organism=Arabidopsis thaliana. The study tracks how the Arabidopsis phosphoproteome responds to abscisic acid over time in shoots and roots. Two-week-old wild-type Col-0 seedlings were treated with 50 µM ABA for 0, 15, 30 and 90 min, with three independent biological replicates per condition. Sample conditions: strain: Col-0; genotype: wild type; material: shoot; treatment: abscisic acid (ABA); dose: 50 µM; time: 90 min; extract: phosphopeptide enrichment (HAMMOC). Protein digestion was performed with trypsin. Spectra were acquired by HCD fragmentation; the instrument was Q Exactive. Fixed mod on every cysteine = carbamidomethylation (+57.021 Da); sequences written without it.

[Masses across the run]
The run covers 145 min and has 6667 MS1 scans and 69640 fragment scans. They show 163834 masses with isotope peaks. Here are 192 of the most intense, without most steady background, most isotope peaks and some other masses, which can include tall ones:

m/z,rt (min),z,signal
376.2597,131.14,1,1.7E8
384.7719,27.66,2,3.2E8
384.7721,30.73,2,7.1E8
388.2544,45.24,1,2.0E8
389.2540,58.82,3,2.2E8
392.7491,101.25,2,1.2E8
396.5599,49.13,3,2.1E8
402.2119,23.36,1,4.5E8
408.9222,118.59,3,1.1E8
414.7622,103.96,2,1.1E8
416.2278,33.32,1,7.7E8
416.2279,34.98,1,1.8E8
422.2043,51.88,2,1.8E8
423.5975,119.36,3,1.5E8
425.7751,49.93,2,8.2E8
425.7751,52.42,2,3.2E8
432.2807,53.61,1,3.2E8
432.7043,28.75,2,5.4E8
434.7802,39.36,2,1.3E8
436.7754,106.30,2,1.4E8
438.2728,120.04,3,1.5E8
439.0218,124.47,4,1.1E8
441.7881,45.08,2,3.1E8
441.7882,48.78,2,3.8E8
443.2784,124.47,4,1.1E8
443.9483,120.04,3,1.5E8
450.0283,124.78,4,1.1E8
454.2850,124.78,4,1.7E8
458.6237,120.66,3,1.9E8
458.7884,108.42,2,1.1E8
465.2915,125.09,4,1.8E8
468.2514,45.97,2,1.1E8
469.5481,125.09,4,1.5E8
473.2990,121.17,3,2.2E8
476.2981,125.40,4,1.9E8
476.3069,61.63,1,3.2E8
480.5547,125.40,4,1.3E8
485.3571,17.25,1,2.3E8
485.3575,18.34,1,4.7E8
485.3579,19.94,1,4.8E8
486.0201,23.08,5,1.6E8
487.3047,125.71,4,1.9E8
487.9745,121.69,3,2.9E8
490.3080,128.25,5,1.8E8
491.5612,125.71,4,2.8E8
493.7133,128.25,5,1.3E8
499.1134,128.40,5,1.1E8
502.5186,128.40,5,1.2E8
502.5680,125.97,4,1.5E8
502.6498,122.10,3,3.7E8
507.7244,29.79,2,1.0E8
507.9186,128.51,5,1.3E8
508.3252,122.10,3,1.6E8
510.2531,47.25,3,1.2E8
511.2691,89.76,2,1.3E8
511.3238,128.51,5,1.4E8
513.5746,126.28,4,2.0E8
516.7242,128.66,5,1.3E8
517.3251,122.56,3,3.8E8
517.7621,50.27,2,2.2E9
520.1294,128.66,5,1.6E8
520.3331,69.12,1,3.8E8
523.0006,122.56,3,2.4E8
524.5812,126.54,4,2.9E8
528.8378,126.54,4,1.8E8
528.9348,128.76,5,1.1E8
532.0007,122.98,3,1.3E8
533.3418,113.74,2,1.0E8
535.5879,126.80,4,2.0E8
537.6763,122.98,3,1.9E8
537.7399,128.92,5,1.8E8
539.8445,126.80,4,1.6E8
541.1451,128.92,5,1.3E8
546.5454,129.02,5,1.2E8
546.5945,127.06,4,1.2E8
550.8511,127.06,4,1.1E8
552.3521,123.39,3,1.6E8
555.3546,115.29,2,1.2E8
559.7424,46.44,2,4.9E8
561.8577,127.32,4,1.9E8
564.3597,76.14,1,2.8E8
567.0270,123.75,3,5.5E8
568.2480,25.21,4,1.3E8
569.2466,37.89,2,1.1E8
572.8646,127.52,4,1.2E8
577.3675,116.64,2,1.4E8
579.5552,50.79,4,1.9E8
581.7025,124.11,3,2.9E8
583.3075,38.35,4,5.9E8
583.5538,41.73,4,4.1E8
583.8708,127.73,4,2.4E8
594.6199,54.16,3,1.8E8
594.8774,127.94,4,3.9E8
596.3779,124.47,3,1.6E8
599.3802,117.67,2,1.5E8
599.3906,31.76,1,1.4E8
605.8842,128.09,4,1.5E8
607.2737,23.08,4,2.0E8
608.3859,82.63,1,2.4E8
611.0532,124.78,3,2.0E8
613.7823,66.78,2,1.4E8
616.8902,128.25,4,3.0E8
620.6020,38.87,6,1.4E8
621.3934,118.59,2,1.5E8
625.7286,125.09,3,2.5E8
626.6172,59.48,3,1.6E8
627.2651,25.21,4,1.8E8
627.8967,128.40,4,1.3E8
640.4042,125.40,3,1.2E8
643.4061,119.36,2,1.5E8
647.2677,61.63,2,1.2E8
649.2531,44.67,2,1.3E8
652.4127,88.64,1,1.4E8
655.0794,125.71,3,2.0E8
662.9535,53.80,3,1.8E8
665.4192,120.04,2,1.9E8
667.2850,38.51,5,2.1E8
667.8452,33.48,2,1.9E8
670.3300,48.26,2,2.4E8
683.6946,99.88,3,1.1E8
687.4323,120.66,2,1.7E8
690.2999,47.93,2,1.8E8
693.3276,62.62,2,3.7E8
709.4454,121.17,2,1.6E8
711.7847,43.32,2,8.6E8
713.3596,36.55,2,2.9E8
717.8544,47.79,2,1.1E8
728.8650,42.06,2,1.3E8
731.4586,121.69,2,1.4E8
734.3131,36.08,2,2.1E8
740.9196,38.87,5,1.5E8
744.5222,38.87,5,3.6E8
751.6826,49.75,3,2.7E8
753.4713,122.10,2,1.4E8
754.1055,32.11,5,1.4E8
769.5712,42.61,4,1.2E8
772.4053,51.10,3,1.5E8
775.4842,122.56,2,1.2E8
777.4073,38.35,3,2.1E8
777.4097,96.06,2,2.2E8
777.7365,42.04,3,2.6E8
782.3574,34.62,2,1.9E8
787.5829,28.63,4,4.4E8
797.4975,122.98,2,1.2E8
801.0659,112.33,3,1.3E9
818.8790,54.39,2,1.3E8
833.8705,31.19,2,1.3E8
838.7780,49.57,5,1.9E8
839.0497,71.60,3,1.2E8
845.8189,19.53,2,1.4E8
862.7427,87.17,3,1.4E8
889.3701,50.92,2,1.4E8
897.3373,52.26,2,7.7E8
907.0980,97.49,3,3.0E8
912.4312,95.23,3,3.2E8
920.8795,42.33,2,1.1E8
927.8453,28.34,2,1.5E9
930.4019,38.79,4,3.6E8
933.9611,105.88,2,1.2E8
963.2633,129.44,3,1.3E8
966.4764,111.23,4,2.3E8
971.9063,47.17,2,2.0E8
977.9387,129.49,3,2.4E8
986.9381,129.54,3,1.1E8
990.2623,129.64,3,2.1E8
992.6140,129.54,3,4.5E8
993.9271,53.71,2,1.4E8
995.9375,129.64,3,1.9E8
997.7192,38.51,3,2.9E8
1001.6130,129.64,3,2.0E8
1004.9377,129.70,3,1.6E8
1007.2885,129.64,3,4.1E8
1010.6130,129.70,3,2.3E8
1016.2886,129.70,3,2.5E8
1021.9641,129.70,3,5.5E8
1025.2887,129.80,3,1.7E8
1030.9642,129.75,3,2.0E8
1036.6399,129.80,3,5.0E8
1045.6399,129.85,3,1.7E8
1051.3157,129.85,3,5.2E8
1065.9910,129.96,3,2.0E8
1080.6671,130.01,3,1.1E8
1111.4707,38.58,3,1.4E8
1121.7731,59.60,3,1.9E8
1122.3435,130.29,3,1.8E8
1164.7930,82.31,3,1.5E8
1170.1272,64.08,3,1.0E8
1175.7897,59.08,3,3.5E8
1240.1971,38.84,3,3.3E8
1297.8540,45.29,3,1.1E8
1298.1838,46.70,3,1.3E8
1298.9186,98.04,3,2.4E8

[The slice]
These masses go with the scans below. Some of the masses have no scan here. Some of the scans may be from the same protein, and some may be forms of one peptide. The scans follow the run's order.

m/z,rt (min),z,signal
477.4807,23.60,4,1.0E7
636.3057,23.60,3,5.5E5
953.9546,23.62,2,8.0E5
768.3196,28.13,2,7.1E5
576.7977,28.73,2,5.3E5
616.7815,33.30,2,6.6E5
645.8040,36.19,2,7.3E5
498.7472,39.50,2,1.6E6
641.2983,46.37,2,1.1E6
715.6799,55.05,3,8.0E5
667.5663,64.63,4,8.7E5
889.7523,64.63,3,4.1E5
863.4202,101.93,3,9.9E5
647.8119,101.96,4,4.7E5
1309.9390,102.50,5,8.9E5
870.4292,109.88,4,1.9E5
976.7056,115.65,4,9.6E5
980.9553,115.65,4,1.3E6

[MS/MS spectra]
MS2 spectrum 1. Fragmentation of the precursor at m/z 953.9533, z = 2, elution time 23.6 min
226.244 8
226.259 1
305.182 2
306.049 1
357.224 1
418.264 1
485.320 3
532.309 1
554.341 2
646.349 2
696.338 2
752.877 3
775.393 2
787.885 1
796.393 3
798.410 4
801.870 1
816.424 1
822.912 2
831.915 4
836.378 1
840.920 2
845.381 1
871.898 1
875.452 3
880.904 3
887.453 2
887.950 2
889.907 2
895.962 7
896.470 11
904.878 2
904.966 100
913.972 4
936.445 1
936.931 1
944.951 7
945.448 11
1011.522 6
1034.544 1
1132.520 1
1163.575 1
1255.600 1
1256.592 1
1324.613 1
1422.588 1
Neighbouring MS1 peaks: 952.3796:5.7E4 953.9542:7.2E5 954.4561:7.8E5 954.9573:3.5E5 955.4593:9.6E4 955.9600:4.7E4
Interpretation: SLRKS[Phospho]EDHVENNLSAK
Chance of being right: 99%
Protein: RAF-like serine/threonine-protein kinase 24 (RAF24, O64768)
Assignments: 904.966 -> p-H3PO4^2, 945.448 -> p-NH3^2, 944.951 -> p-H2O^2, 1011.522 -> y9, 831.915 -> b15-H3PO4^2, 798.410 -> b7-H3PO4, 485.320 -> b4, 880.904 -> b15^2, 752.877 -> b13-H3PO4^2, 796.393 -> b14-H3PO4^2, 775.393 -> y7, 646.349 -> y6, 305.182 -> y3, 554.341 -> b5-H3PO4, 696.338 -> b12-H3PO4^2, 801.870 -> b13^2, 871.898 -> b15-H2O^2, 357.224 -> b3, 845.381 -> b14^2, 532.309 -> y5, 1132.520 -> b9, 836.378 -> b14-H2O^2, 1034.544 -> b9-H3PO4, 1324.613 -> y12-H3PO4, 1255.600 -> y11, 418.264 -> y4, 1422.588 -> y12, 1163.575 -> b10-H3PO4

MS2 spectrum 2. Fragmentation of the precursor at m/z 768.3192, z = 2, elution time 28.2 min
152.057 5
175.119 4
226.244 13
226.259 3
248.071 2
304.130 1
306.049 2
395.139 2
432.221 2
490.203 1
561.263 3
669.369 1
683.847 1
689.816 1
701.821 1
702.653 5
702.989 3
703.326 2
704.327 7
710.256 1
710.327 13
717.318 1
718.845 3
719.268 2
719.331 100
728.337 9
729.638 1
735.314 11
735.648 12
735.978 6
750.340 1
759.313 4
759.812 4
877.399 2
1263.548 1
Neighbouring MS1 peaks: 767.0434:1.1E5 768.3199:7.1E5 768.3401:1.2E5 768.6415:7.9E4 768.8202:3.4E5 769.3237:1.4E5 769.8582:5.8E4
Interpretation: SCFIGRSS[Phospho]EQER
Chance of being right: 55%
Next best: SCFIGRS[Phospho]SEQER 35%
The site of the modification is ambiguous.
Protein: RAF-like serine/threonine-protein kinase 24 (RAF24, O64768)
Assignments (top candidate): 719.331 -> p-H3PO4^2, 175.119 -> y1, 759.812 -> p-NH3^2, 759.313 -> p-H2O^2, 561.263 -> y4, 248.071 -> b2, 432.221 -> y3, 395.139 -> b3, 877.399 -> b8-H3PO4, 710.256 -> y5-H2O, 717.318 -> y6-H3PO4, 1263.548 -> b11-H3PO4

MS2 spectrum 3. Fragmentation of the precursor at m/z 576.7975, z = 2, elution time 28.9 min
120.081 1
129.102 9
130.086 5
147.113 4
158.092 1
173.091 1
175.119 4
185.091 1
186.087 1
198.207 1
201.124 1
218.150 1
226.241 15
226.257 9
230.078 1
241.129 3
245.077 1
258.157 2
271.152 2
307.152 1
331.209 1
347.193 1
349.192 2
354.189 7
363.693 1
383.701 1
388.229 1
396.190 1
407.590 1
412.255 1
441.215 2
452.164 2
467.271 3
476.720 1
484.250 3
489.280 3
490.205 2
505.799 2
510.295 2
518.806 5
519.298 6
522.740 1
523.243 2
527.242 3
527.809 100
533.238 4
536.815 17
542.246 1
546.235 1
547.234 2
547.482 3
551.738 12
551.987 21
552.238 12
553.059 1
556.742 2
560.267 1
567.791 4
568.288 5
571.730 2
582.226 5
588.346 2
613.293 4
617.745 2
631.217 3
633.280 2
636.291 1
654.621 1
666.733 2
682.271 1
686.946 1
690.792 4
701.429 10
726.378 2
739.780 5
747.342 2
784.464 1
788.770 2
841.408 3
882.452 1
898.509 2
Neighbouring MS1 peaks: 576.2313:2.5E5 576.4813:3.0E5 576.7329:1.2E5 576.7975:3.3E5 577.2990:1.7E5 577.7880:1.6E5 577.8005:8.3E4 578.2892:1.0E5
Interpretation: RNT[Phospho]LVTGGVR
Chance of being right: 99%
Protein: RAF-like serine/threonine-protein kinase 24 (RAF24, O64768)
Assignments: 527.809 -> p-H3PO4^2, 701.429 -> y7, 354.189 -> b3-H3PO4, 568.288 -> p-NH3^2, 175.119 -> y1, 567.791 -> p-H2O^2, 489.280 -> y5, 467.271 -> b4-H3PO4, 588.346 -> y6, 452.164 -> b3, 547.234 -> b4-H2O, 898.509 -> y9-H3PO4, 271.152 -> b2, 882.452 -> y8, 388.229 -> y4, 158.092 -> y1-NH3, 784.464 -> y8-H3PO4, 201.124 -> int(VT), 331.209 -> y3

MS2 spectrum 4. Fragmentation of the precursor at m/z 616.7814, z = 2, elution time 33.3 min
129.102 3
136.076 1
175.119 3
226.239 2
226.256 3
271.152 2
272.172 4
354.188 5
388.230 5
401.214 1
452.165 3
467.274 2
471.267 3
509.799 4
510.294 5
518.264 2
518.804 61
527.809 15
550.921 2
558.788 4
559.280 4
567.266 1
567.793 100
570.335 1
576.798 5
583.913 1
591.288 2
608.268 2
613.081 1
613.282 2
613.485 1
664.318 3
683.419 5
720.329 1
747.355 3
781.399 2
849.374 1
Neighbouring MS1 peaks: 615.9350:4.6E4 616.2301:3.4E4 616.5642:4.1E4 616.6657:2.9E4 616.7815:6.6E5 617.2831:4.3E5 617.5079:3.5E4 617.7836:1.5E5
Against scan 3, the neutral mass is about 79.97 Da heavier. The peaks in common include scan 3's b2, b3, y1 and y4. Shifted by that mass: scan 3's y7 to 781.399.
Interpretation: RNT[Phospho]LVT[Phospho]GGVR
Chance of being right: 99%
Protein: RAF-like serine/threonine-protein kinase 24 (RAF24, O64768)
Assignments: 567.793 -> p-H3PO4^2, 354.188 -> b3-H3PO4, 683.419 -> y7-H3PO4, 388.230 -> y4, 452.165 -> b3, 747.355 -> b6-H3PO4, 175.119 -> y1, 664.318 -> b5, 471.267 -> y5-H3PO4, 781.399 -> y7, 271.152 -> b2, 467.274 -> b4-H3PO4, 608.268 -> p-NH3^2, 570.335 -> y6-H3PO4

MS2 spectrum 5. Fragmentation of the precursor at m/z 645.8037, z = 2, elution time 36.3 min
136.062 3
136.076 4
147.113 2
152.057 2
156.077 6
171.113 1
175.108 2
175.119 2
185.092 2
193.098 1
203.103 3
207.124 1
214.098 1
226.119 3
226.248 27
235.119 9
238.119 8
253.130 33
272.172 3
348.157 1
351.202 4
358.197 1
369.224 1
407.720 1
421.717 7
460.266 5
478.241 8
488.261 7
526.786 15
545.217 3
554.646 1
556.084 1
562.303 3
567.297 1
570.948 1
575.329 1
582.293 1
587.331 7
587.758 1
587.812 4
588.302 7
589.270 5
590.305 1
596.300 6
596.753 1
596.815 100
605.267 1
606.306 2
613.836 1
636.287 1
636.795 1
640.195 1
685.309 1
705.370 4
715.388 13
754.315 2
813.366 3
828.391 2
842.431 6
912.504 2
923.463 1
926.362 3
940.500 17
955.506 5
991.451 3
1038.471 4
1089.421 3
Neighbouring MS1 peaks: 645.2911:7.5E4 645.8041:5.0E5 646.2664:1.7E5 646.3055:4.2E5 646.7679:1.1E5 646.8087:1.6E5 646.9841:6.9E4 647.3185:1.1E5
Interpretation: S[Phospho]APLHVQPQPH
Chance of being right: 99%
Protein: RAF-like serine/threonine-protein kinase 24 (RAF24, O64768)
Assignments: 596.815 -> p-H3PO4^2, 253.130 -> y2, 940.500 -> b9-H3PO4, 526.786 -> y9^2, 715.388 -> b7-H3PO4, 235.119 -> y2-H2O, 478.241 -> y4, 238.119 -> b3-H3PO4, 587.331 -> b6-H3PO4, 421.717 -> y7^2, 488.261 -> b5-H3PO4, 156.077 -> y1, 842.431 -> y7, 589.270 -> y5-NH3, 955.506 -> y8, 705.370 -> y6, 1038.471 -> b9, 351.202 -> b4-H3PO4, 562.303 -> y10^2, 226.119 -> int(QP), 813.366 -> b7, 606.306 -> y5, 575.329 -> int(PLHVQ), 685.309 -> b6, 358.197 -> b7-H3PO4^2, 636.795 -> p-H2O^2

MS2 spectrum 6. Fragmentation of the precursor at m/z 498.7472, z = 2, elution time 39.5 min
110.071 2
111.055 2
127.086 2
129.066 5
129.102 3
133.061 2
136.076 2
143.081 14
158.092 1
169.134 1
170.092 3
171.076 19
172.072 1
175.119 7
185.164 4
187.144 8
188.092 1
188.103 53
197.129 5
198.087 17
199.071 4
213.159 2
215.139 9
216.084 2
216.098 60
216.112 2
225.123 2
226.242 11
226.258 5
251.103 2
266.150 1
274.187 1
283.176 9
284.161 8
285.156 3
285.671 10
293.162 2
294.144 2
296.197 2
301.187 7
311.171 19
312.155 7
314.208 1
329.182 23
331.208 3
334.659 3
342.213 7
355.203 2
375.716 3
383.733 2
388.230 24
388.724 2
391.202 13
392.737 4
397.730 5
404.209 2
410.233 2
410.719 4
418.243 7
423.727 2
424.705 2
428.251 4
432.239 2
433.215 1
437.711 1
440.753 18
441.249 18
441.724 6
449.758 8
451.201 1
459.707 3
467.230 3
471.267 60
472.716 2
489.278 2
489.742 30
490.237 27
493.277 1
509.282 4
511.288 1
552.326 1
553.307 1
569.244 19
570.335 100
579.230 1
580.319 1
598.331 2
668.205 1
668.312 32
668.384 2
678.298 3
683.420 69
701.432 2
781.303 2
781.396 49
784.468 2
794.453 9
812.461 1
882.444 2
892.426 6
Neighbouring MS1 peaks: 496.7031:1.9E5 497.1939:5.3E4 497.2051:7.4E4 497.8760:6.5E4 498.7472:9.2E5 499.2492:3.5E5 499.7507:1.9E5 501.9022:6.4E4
Against scan 3, this peptide measures about 156.10 Da lighter. The peaks in common include scan 3's y1, y3, y4 and y8.
Interpretation: NTLVT[Phospho]GGVR
Chance of being right: 99%
Protein: RAF-like serine/threonine-protein kinase 24 (RAF24, O64768)
Assignments: 570.335 -> y6-H3PO4, 683.420 -> y7-H3PO4, 471.267 -> y5-H3PO4, 216.098 -> b2, 188.103 -> a2, 781.396 -> y7, 668.312 -> y6, 489.742 -> p-H2O^2, 490.237 -> p-NH3^2, 388.230 -> y4, 329.182 -> b3, 569.244 -> y5, 311.171 -> b3-H2O, 198.087 -> b2-H2O, 391.202 -> y7^2, 285.671 -> y6-H3PO4^2, 215.139 -> int(TL), 449.758 -> p-H3PO4^2, 187.144 -> int(TL-CO), 312.155 -> b3-NH3, 175.119 -> y1, 342.213 -> y7-H3PO4^2, 301.187 -> a3, 441.724 -> y8^2, 197.129 -> int(TL-H2O), 392.737 -> y8-H3PO4^2, 428.251 -> b4, 185.164 -> int(LV-CO), 199.071 -> b2-NH3, 334.659 -> y6^2, 331.208 -> y3, 213.159 -> int(LV), 784.468 -> y8-H3PO4, 882.444 -> y8, 296.197 -> int(TLV-H2O), 433.215 -> y8-NH3^2, 274.187 -> y2, 314.208 -> int(TLV), 158.092 -> y1-NH3, 511.288 -> b5-H3PO4

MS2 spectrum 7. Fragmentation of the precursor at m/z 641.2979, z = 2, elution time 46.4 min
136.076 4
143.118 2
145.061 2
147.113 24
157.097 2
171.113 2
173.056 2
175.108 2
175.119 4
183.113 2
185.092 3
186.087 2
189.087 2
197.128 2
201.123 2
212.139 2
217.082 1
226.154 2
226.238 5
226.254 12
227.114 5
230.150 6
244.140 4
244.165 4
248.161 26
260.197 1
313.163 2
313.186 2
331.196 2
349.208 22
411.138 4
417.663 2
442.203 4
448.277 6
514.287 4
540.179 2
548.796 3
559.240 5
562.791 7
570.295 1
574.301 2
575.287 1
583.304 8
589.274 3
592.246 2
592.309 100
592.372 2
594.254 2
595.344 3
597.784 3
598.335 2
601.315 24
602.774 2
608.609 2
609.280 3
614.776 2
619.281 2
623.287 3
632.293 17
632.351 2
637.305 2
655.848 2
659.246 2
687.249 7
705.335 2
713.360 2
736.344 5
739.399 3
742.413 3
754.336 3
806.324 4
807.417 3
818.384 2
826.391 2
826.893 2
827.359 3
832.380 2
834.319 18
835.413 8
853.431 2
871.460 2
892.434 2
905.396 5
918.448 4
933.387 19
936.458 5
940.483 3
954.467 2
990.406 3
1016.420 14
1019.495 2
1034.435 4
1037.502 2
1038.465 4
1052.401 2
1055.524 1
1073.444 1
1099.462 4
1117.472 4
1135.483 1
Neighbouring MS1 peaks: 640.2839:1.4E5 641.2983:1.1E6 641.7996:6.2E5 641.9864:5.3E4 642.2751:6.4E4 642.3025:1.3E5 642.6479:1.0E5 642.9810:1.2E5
Interpretation: SRS[Phospho]EFFVTTK
Chance of being right: 99%
Protein: NADP-dependent oxidoreductase domain-containing protein (At1g59960, A0A654EL92)
Assignments: 592.309 -> p-H3PO4^2, 248.161 -> y2, 147.113 -> y1, 349.208 -> y3, 933.387 -> b7, 834.319 -> b6, 632.293 -> p-H2O^2, 1016.420 -> b8-H2O, 835.413 -> b7-H3PO4, 687.249 -> b5, 230.150 -> y2-H2O, 448.277 -> y4, 227.114 -> b2-NH3, 736.344 -> b6-H3PO4, 905.396 -> a7, 936.458 -> b8-H3PO4, 559.240 -> b9-H2O^2, 1034.435 -> b8, 442.203 -> b4-H3PO4, 244.140 -> b2, 806.324 -> a6, 411.138 -> b3, 1117.472 -> b9-H2O, 595.344 -> y5, 597.784 -> y9^2, 548.796 -> y9-H3PO4^2, 589.274 -> b5-H3PO4, 742.413 -> y6, 940.483 -> y8-H3PO4, 1037.502 -> b9-H3PO4, 871.460 -> y7, 201.123 -> int(VT), 183.113 -> int(VT-H2O), 540.179 -> b4, 313.163 -> b3-H3PO4, 331.196 -> y3-H2O, 417.663 -> b6^2, 1135.483 -> b9

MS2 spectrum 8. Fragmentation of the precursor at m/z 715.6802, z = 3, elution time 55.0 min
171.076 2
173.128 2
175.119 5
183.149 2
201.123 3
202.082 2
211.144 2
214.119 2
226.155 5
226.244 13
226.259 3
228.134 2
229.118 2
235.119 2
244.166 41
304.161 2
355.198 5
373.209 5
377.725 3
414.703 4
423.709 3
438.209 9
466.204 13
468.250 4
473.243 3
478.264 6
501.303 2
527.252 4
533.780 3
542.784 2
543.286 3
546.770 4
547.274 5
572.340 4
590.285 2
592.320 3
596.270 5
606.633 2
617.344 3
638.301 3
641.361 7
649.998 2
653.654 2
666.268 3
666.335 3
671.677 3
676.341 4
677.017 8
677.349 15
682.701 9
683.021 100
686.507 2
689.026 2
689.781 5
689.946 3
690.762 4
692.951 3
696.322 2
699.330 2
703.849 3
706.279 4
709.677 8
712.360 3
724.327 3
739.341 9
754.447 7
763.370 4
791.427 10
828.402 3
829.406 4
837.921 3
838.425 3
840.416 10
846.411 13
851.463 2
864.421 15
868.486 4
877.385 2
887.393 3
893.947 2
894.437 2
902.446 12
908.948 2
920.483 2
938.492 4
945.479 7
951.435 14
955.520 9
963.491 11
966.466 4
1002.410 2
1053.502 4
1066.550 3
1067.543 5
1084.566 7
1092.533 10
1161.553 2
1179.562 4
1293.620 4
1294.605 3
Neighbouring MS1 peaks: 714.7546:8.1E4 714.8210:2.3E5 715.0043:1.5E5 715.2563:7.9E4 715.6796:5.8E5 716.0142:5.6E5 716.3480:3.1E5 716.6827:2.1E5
Interpretation: VNDHPISTVESNLS[Phospho]AKEPK
Chance of being right: 99%
Protein: RAF-like serine/threonine-protein kinase 24 (RAF24, O64768)
Assignments: 683.021 -> p-H3PO4^3, 244.166 -> y2, 864.421 -> b8, 951.435 -> b17^2, 466.204 -> b4, 846.411 -> b8-H2O, 902.446 -> b17-H3PO4^2, 963.491 -> b9, 791.427 -> y15-H3PO4^2, 1092.533 -> b10, 840.416 -> y15^2, 955.520 -> y9-H3PO4, 438.209 -> a4, 739.341 -> y6, 709.677 -> p-H2O^3, 945.479 -> b9-H2O, 754.447 -> y7-H3PO4, 641.361 -> y6-H3PO4, 1084.566 -> y10-H3PO4, 478.264 -> y9-H3PO4^2, 373.209 -> y3, 226.155 -> y2-H2O, 355.198 -> y3-H2O, 547.274 -> b10^2 M+1, 966.466 -> y8, 572.340 -> y5, 763.370 -> b7, 868.486 -> y8-H3PO4, 527.252 -> y9^2, 1179.562 -> b11, 546.770 -> b10^2, 676.341 -> b6, 1053.502 -> y9, 377.725 -> y7-H3PO4^2, 201.123 -> int(IS), 592.320 -> y11-H3PO4^2, 838.425 -> b16-H3PO4^2 M+1, 473.243 -> b9-H2O^2, 423.709 -> b8-H2O^2, 703.849 -> b13^2, 638.301 -> b12-H2O^2, 837.921 -> b16-H3PO4^2, 543.286 -> y10-H3PO4^2 M+1, 229.118 -> int(VE), 590.285 -> b11^2, 542.784 -> y10-H3PO4^2, 501.303 -> y4, 1161.553 -> b11-H2O, 211.144 -> int(PI), 908.948 -> y16^2, 235.119 -> int(HP), 183.149 -> int(PI-CO), 173.128 -> int(IS-CO), 202.082 -> int(SN), 214.119 -> b2, 228.134 -> int(NL)

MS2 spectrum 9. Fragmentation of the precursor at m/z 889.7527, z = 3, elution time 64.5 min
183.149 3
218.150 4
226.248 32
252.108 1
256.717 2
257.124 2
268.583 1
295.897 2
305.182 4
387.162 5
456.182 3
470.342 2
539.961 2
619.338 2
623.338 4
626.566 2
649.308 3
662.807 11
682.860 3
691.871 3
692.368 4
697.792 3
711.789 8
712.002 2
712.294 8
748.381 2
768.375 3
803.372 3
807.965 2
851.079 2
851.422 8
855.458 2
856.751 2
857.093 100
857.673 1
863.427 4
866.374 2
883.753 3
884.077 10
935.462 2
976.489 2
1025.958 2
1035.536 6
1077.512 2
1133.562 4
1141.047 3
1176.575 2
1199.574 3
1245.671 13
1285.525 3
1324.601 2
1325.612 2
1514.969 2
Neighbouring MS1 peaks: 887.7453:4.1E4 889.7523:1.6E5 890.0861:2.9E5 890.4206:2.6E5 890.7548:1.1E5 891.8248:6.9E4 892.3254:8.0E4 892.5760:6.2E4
Interpretation: RDDS[Phospho]FQKVNDHPISTVESNLSAK
Chance of being right: 90%
Protein: RAF-like serine/threonine-protein kinase 24 (RAF24, O64768)
Assignments: 857.093 -> p-H3PO4^3, 1245.671 -> y12, 662.807 -> b11-H3PO4^2, 884.077 -> p-NH3^3, 712.294 -> b11^2 M+1, 711.789 -> b11^2, 1035.536 -> y10, 387.162 -> b3, 623.338 -> y12^2, 305.182 -> y3, 692.368 -> y13^2 M+1, 218.150 -> y2, 691.871 -> y13^2, 682.860 -> y13-H2O^2, 456.182 -> b4-H3PO4, 883.753 -> p-H2O^3, 1285.525 -> b10, 1141.047 -> y20^2, 748.381 -> y7, 1325.612 -> b11-H3PO4 M+1, 619.338 -> y6, 1324.601 -> b11-H3PO4, 1176.575 -> b21-H3PO4^2, 268.583 -> b4-H2O^2

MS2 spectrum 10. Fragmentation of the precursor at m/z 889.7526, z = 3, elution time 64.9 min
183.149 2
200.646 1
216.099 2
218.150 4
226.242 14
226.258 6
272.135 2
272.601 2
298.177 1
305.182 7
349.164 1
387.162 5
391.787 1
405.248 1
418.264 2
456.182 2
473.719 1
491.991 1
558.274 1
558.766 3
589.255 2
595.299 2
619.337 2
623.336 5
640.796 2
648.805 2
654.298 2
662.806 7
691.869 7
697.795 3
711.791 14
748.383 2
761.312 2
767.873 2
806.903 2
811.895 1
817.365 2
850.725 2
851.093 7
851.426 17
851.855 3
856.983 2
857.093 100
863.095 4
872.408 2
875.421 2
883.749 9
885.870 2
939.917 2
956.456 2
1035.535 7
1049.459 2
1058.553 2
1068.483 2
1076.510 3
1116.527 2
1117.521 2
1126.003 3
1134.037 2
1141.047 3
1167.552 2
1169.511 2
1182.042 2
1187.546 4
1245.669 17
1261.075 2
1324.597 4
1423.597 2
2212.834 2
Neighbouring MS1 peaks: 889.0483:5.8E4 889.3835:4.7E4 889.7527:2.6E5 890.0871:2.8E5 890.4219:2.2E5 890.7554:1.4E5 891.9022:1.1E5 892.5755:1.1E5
The same precursor as scan 9 and at about the same time. The peaks in common include that scan's y3, y6, y7, y10, y12, y12^2, y13^2 and y20^2.
Interpretation: RDDS[Phospho]FQKVNDHPISTVESNLSAK
Chance of being right: 99%
Protein: RAF-like serine/threonine-protein kinase 24 (RAF24, O64768)
Assignments: 857.093 -> p-H3PO4^3, 1245.669 -> y12, 711.791 -> b11^2, 883.749 -> p-H2O^3, 662.806 -> b11-H3PO4^2, 1035.535 -> y10, 691.869 -> y13^2, 305.182 -> y3, 387.162 -> b3, 623.336 -> y12^2, 1187.546 -> b10-H3PO4, 218.150 -> y2, 1324.597 -> b11-H3PO4, 1141.047 -> y20^2, 1076.510 -> b19-H3PO4^2, 851.855 -> b14-NH3^2, 767.873 -> b13-H3PO4^2, 272.135 -> b2, 1068.483 -> b18^2, 418.264 -> y4, 1261.075 -> b22^2, 619.337 -> y6, 456.182 -> b4-H3PO4, 1182.042 -> b20^2, 748.383 -> y7, 298.177 -> int(PIS)

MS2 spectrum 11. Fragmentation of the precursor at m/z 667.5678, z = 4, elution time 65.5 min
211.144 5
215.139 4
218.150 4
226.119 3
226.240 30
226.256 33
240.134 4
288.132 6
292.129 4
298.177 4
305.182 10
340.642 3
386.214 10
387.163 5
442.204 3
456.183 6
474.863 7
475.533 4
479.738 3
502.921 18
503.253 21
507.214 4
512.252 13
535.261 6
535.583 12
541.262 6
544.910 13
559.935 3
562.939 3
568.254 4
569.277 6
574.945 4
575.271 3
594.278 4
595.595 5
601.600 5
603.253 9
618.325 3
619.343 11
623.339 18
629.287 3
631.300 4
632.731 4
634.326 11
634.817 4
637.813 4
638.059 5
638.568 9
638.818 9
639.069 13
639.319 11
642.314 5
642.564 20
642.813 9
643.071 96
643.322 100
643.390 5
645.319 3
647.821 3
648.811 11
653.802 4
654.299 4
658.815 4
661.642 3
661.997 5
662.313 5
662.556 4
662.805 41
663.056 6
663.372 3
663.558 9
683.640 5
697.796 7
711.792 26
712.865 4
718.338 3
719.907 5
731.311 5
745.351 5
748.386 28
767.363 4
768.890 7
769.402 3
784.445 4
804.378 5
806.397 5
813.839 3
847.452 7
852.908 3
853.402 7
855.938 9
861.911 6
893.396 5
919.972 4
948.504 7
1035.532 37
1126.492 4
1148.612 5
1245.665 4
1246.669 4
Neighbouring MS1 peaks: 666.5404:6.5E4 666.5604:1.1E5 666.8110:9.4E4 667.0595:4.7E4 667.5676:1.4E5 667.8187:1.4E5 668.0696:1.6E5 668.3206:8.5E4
Same neutral mass as scan 9, at another charge. Recurring here: scan 9's b11^2, y2, y3, y6, y7, y10, y12 and y12^2.
Interpretation: RDDS[Phospho]FQKVNDHPISTVESNLSAK
Chance of being right: 99%
Protein: RAF-like serine/threonine-protein kinase 24 (RAF24, O64768)
Assignments: 643.322 -> p-H3PO4^4 M+1, 643.071 -> p-H3PO4^4, 662.805 -> b11-H3PO4^2, 1035.532 -> y10, 748.386 -> y7, 711.792 -> b11^2, 623.339 -> y12^2, 544.910 -> b13^3, 619.343 -> y6, 305.182 -> y3, 855.938 -> y16^2, 603.253 -> b5-H3PO4, 948.504 -> y9, 474.863 -> b11^3, 847.452 -> y8, 663.056 -> p-H2O^4, 861.911 -> b15-H3PO4^2, 456.183 -> b4-H3PO4, 211.144 -> int(PI), 683.640 -> b17^3, 387.163 -> b3, 806.397 -> y15^2, 1148.612 -> y11, 731.311 -> b6-H3PO4, 1246.669 -> y12 M+1, 507.214 -> b12^3, 594.278 -> b10-H3PO4^2, 1245.665 -> y12, 919.972 -> y17^2, 298.177 -> int(PIS), 218.150 -> y2, 479.738 -> b8-H3PO4^2

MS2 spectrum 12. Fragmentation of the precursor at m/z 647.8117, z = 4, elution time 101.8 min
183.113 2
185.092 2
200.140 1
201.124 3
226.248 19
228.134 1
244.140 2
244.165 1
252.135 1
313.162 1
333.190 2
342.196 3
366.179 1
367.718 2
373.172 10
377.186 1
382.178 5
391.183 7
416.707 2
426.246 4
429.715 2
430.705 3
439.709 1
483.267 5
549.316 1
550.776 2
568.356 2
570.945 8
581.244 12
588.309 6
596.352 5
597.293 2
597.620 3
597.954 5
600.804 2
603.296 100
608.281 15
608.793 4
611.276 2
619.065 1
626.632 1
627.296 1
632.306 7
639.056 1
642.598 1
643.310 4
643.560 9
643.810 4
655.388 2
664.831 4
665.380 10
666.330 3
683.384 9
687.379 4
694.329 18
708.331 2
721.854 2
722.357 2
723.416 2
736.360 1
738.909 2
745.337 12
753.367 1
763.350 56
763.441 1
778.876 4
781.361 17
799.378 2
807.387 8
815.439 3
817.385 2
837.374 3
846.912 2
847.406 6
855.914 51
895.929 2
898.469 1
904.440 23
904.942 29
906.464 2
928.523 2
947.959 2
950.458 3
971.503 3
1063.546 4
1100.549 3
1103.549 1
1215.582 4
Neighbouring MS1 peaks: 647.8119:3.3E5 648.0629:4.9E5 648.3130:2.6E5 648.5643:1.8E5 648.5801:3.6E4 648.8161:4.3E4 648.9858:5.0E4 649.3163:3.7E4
Interpretation: RSS[Phospho]LGLSPPGNNLDELLHGNFDR
Chance of being right: 85%
Next best: RS[Phospho]SLGLSPPGNNLDELLHGNFDR 10%
The site of the modification is ambiguous.
Protein: RAF-like serine/threonine-protein kinase 24 (RAF24, O64768)
Assignments (top candidate): 603.296 -> y16^3, 763.350 -> b7-H2O, 855.914 -> y15^2, 904.942 -> y16^2 M+1, 904.440 -> y16^2, 694.329 -> b6, 781.361 -> b7, 608.281 -> y5, 745.337 -> y6, 581.244 -> b5, 373.172 -> y6^2, 643.560 -> p-NH3^4, 683.384 -> b7-H3PO4, 570.945 -> y15^3, 807.387 -> y14^2, 632.306 -> y17^3, 391.183 -> b7^2, 847.406 -> y15-NH3^2, 382.178 -> b7-H2O^2, 596.352 -> b6-H3PO4, 483.267 -> b5-H3PO4, 643.810 -> p-NH3^4 M+1, 426.246 -> b4-H3PO4, 1215.582 -> y10, 643.310 -> p-H2O^4, 778.876 -> y13^2, 664.831 -> y11^2, 201.124 -> int(LS), 342.196 -> b7-H3PO4^2, 666.330 -> a6, 1100.549 -> y9, 971.503 -> y8, 430.705 -> b8-H2O^2, 185.092 -> int(SP), 183.113 -> int(LS-H2O), 947.959 -> y17^2, 550.776 -> y9^2, 244.140 -> b2, 722.357 -> y12^2 M+1, 895.929 -> y16-NH3^2, 429.715 -> y7^2, 611.276 -> int(PGNNLD), 846.912 -> y15-H2O^2, 721.854 -> y12^2, 753.367 -> a7, 313.162 -> b3-H3PO4, 439.709 -> b8^2, 366.179 -> int(PPGN), 200.140 -> int(NL-CO), 228.134 -> int(NL), 252.135 -> int(PPG)

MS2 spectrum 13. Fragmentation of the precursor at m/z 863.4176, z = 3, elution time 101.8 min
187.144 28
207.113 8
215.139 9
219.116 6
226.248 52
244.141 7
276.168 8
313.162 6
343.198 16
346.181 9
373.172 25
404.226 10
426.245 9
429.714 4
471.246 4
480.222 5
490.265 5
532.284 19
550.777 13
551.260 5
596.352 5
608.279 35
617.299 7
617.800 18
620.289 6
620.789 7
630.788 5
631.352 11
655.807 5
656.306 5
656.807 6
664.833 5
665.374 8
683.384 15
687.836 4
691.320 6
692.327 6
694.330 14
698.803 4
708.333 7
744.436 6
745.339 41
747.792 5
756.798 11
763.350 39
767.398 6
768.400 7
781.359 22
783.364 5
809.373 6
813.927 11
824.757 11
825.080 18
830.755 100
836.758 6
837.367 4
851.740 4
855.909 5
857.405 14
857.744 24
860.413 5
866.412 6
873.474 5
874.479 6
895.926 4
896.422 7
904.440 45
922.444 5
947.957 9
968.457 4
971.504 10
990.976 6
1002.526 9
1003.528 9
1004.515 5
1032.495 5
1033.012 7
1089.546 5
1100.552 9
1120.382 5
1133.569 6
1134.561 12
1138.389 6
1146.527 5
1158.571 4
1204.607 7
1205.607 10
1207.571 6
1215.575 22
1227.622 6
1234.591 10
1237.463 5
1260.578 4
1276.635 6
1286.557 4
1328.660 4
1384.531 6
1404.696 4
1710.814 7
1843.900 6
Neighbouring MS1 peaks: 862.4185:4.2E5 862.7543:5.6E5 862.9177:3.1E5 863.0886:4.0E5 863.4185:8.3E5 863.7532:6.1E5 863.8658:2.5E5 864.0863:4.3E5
The same neutral mass as scan 12, at another charge and at about the same time. Shared peaks include that scan's y8, y9, y9^2, y10, y11^2, y15^2, y16^2 and y17^2.
Interpretation: RSS[Phospho]LGLSPPGNNLDELLHGNFDR
Chance of being right: 80%
Next best: RS[Phospho]SLGLSPPGNNLDELLHGNFDR 15%
The site of the modification is ambiguous.
Protein: RAF-like serine/threonine-protein kinase 24 (RAF24, O64768)
Assignments (top candidate): 830.755 -> p-H3PO4^3, 904.440 -> y16^2, 745.339 -> y6, 763.350 -> b7-H2O, 608.279 -> y5, 373.172 -> y6^2, 857.744 -> p-NH3^3, 1215.575 -> y10, 781.359 -> b7, 683.384 -> b7-H3PO4, 694.330 -> b6, 857.405 -> p-H2O^3, 550.777 -> y9^2, 971.504 -> y8, 1100.552 -> y9, 426.245 -> b4-H3PO4, 947.957 -> y17^2, 1033.012 -> y19^2, 244.141 -> b2, 1710.814 -> y15, 1207.571 -> b22^2, 990.976 -> b18^2, 1843.900 -> b17, 313.162 -> b3-H3PO4, 809.373 -> b15^2, 855.909 -> y15^2, 860.413 -> b8-H2O, 922.444 -> b17^2, 1089.546 -> y20^2, 596.352 -> b6-H3PO4, 630.788 -> b12^2, 1032.495 -> b10, 1004.515 -> y18^2, 551.260 -> y4, 873.474 -> b17-H3PO4^2, 664.833 -> y11^2, 480.222 -> int(PPGNN), 1146.527 -> b11, 429.714 -> y7^2, 895.926 -> y16-NH3^2, 1260.578 -> b12, 471.246 -> int(LDEL), 1328.660 -> y11, 1158.571 -> b22-H3PO4^2
Probably co-isolated: M[Oxidation]VVSTYQAASGAGAAAMEELVQQTR (3+, m/z 862.42): 276.168 -> y2, 346.181 -> b3, 404.226 -> y3, 532.284 -> y4, 631.352 -> y5, 744.436 -> y6, 896.422 -> b8, 1002.526 -> y8, 1133.569 -> y9, 1204.607 -> y10

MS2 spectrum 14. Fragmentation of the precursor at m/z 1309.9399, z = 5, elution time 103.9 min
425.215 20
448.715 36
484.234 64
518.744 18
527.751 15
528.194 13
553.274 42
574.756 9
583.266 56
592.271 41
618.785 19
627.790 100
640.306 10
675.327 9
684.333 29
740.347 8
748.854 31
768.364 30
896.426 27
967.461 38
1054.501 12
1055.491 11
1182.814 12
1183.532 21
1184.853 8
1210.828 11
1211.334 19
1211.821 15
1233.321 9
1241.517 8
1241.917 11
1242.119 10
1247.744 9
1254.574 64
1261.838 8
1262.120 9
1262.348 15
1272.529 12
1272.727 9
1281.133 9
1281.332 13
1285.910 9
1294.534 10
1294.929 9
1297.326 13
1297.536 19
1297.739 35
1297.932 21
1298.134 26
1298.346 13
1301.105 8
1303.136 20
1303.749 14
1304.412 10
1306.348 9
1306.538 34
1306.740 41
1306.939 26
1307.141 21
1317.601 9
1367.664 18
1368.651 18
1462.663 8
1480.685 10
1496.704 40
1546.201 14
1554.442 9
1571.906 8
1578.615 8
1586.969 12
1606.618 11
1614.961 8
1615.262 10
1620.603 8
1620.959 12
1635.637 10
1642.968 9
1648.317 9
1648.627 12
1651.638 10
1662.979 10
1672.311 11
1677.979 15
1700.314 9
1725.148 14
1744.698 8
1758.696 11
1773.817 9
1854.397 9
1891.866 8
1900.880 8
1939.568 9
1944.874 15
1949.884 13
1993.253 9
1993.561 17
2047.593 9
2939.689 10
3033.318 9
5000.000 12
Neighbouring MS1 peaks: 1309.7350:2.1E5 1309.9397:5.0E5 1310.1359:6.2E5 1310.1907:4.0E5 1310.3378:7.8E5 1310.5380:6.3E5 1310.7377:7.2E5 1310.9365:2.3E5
Interpretation: none found

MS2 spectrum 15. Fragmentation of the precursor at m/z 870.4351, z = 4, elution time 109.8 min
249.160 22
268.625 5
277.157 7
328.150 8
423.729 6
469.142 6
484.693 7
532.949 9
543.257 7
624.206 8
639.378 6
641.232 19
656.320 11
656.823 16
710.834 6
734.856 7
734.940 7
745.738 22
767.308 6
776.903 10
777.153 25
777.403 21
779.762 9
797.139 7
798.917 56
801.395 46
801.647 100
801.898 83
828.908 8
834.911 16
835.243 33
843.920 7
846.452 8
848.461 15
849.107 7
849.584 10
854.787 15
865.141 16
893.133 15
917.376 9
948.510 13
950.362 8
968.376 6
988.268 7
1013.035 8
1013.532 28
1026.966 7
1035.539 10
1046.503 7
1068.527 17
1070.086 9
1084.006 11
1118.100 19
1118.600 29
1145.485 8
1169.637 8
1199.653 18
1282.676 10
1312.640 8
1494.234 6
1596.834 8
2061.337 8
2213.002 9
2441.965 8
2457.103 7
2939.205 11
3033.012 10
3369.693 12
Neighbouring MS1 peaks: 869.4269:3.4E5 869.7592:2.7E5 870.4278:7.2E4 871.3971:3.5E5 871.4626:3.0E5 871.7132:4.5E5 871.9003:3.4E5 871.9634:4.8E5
Interpretation: YIPY[Phospho]SVNPETPLESLVPHYPQKPEQGFLR
Chance of being right: 60%
Next best: YIPYS[Phospho]VNPETPLESLVPHYPQKPEQGFLR 25%
The site of the modification is ambiguous.
Protein: RAF-like serine/threonine-protein kinase 24 (RAF24, O64768)
Assignments (top candidate): 801.647 -> y27^4 M+1, 801.898 -> y27^4 M+2, 798.917 -> y13^2, 801.395 -> y27^4, 1118.600 -> y19^2 M+1, 745.738 -> y19^3, 249.160 -> a2, 1118.100 -> y19^2, 641.232 -> int(PY[Phospho]SVN), 1199.653 -> y10, 854.787 -> y22^3, 848.461 -> y14^2, 948.510 -> y16^2, 532.949 -> y13^3, 917.376 -> b7, 846.452 -> y7, 1013.035 -> y17^2, 1596.834 -> y13, 328.150 -> int(PET), 277.157 -> b2, 1494.234 -> b25^2, 423.729 -> y7^2, 639.378 -> int(PLESLV)

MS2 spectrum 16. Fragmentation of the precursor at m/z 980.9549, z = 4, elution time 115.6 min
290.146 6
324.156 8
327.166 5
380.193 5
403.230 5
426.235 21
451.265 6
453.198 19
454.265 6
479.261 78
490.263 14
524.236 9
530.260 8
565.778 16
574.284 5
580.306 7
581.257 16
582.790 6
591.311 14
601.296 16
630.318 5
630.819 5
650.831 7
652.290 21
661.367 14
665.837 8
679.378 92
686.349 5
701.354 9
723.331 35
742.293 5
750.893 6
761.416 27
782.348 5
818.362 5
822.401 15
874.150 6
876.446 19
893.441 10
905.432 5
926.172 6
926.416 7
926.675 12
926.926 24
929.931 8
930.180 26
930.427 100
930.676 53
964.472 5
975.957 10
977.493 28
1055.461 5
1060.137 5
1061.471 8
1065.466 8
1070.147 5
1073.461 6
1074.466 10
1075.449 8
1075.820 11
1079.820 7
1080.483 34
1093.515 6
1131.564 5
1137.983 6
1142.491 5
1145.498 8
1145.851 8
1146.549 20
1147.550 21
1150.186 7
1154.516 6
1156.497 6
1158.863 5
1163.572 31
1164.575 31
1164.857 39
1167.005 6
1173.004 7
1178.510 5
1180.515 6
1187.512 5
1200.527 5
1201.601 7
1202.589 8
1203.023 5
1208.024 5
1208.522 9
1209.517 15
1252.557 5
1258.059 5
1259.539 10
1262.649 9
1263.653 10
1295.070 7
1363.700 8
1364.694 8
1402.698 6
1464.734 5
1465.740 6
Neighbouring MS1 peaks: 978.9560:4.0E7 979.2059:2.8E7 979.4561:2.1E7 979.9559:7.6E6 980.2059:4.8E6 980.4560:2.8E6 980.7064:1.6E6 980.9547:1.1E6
Interpretation: not identified

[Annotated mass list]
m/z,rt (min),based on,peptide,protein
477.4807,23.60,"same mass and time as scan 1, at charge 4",SLRKS[Phospho]EDHVENNLSAK,RAF24
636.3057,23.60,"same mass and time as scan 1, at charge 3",SLRKS[Phospho]EDHVENNLSAK,RAF24
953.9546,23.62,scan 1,SLRKS[Phospho]EDHVENNLSAK,RAF24
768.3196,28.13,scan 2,SCFIGRSS[Phospho]EQER (site uncertain),RAF24
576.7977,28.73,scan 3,RNT[Phospho]LVTGGVR,RAF24
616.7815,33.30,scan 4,RNT[Phospho]LVT[Phospho]GGVR,RAF24
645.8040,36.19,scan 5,S[Phospho]APLHVQPQPH,RAF24
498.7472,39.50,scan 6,NTLVT[Phospho]GGVR,RAF24
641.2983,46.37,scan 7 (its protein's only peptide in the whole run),SRS[Phospho]EFFVTTK,NADP-dependent oxidoreductase domain-containing protein (A0A654EL92) (rests on one peptide)
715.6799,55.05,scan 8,VNDHPISTVESNLS[Phospho]AKEPK,RAF24
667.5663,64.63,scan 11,RDDS[Phospho]FQKVNDHPISTVESNLSAK,RAF24
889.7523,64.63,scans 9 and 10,RDDS[Phospho]FQKVNDHPISTVESNLSAK,RAF24
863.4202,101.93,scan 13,RSS[Phospho]LGLSPPGNNLDELLHGNFDR (site uncertain),RAF24
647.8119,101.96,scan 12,RSS[Phospho]LGLSPPGNNLDELLHGNFDR (site uncertain),RAF24
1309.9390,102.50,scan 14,no label,-
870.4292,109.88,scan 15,YIPY[Phospho]SVNPETPLESLVPHYPQKPEQGFLR (site uncertain),RAF24
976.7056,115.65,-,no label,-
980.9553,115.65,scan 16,no label,-

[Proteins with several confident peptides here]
- Scans 1, 2, 3, 4, 5, 6, 8, 9, 10, 11, 12, 13 and 15: 9 peptides of RAF-like serine/threonine-protein kinase 24 (RAF24, O64768). These scans cover residues 311-333, 411-450, 471-496, 551-566, 1006-1017 and 1132-1141 of its 1257 residues.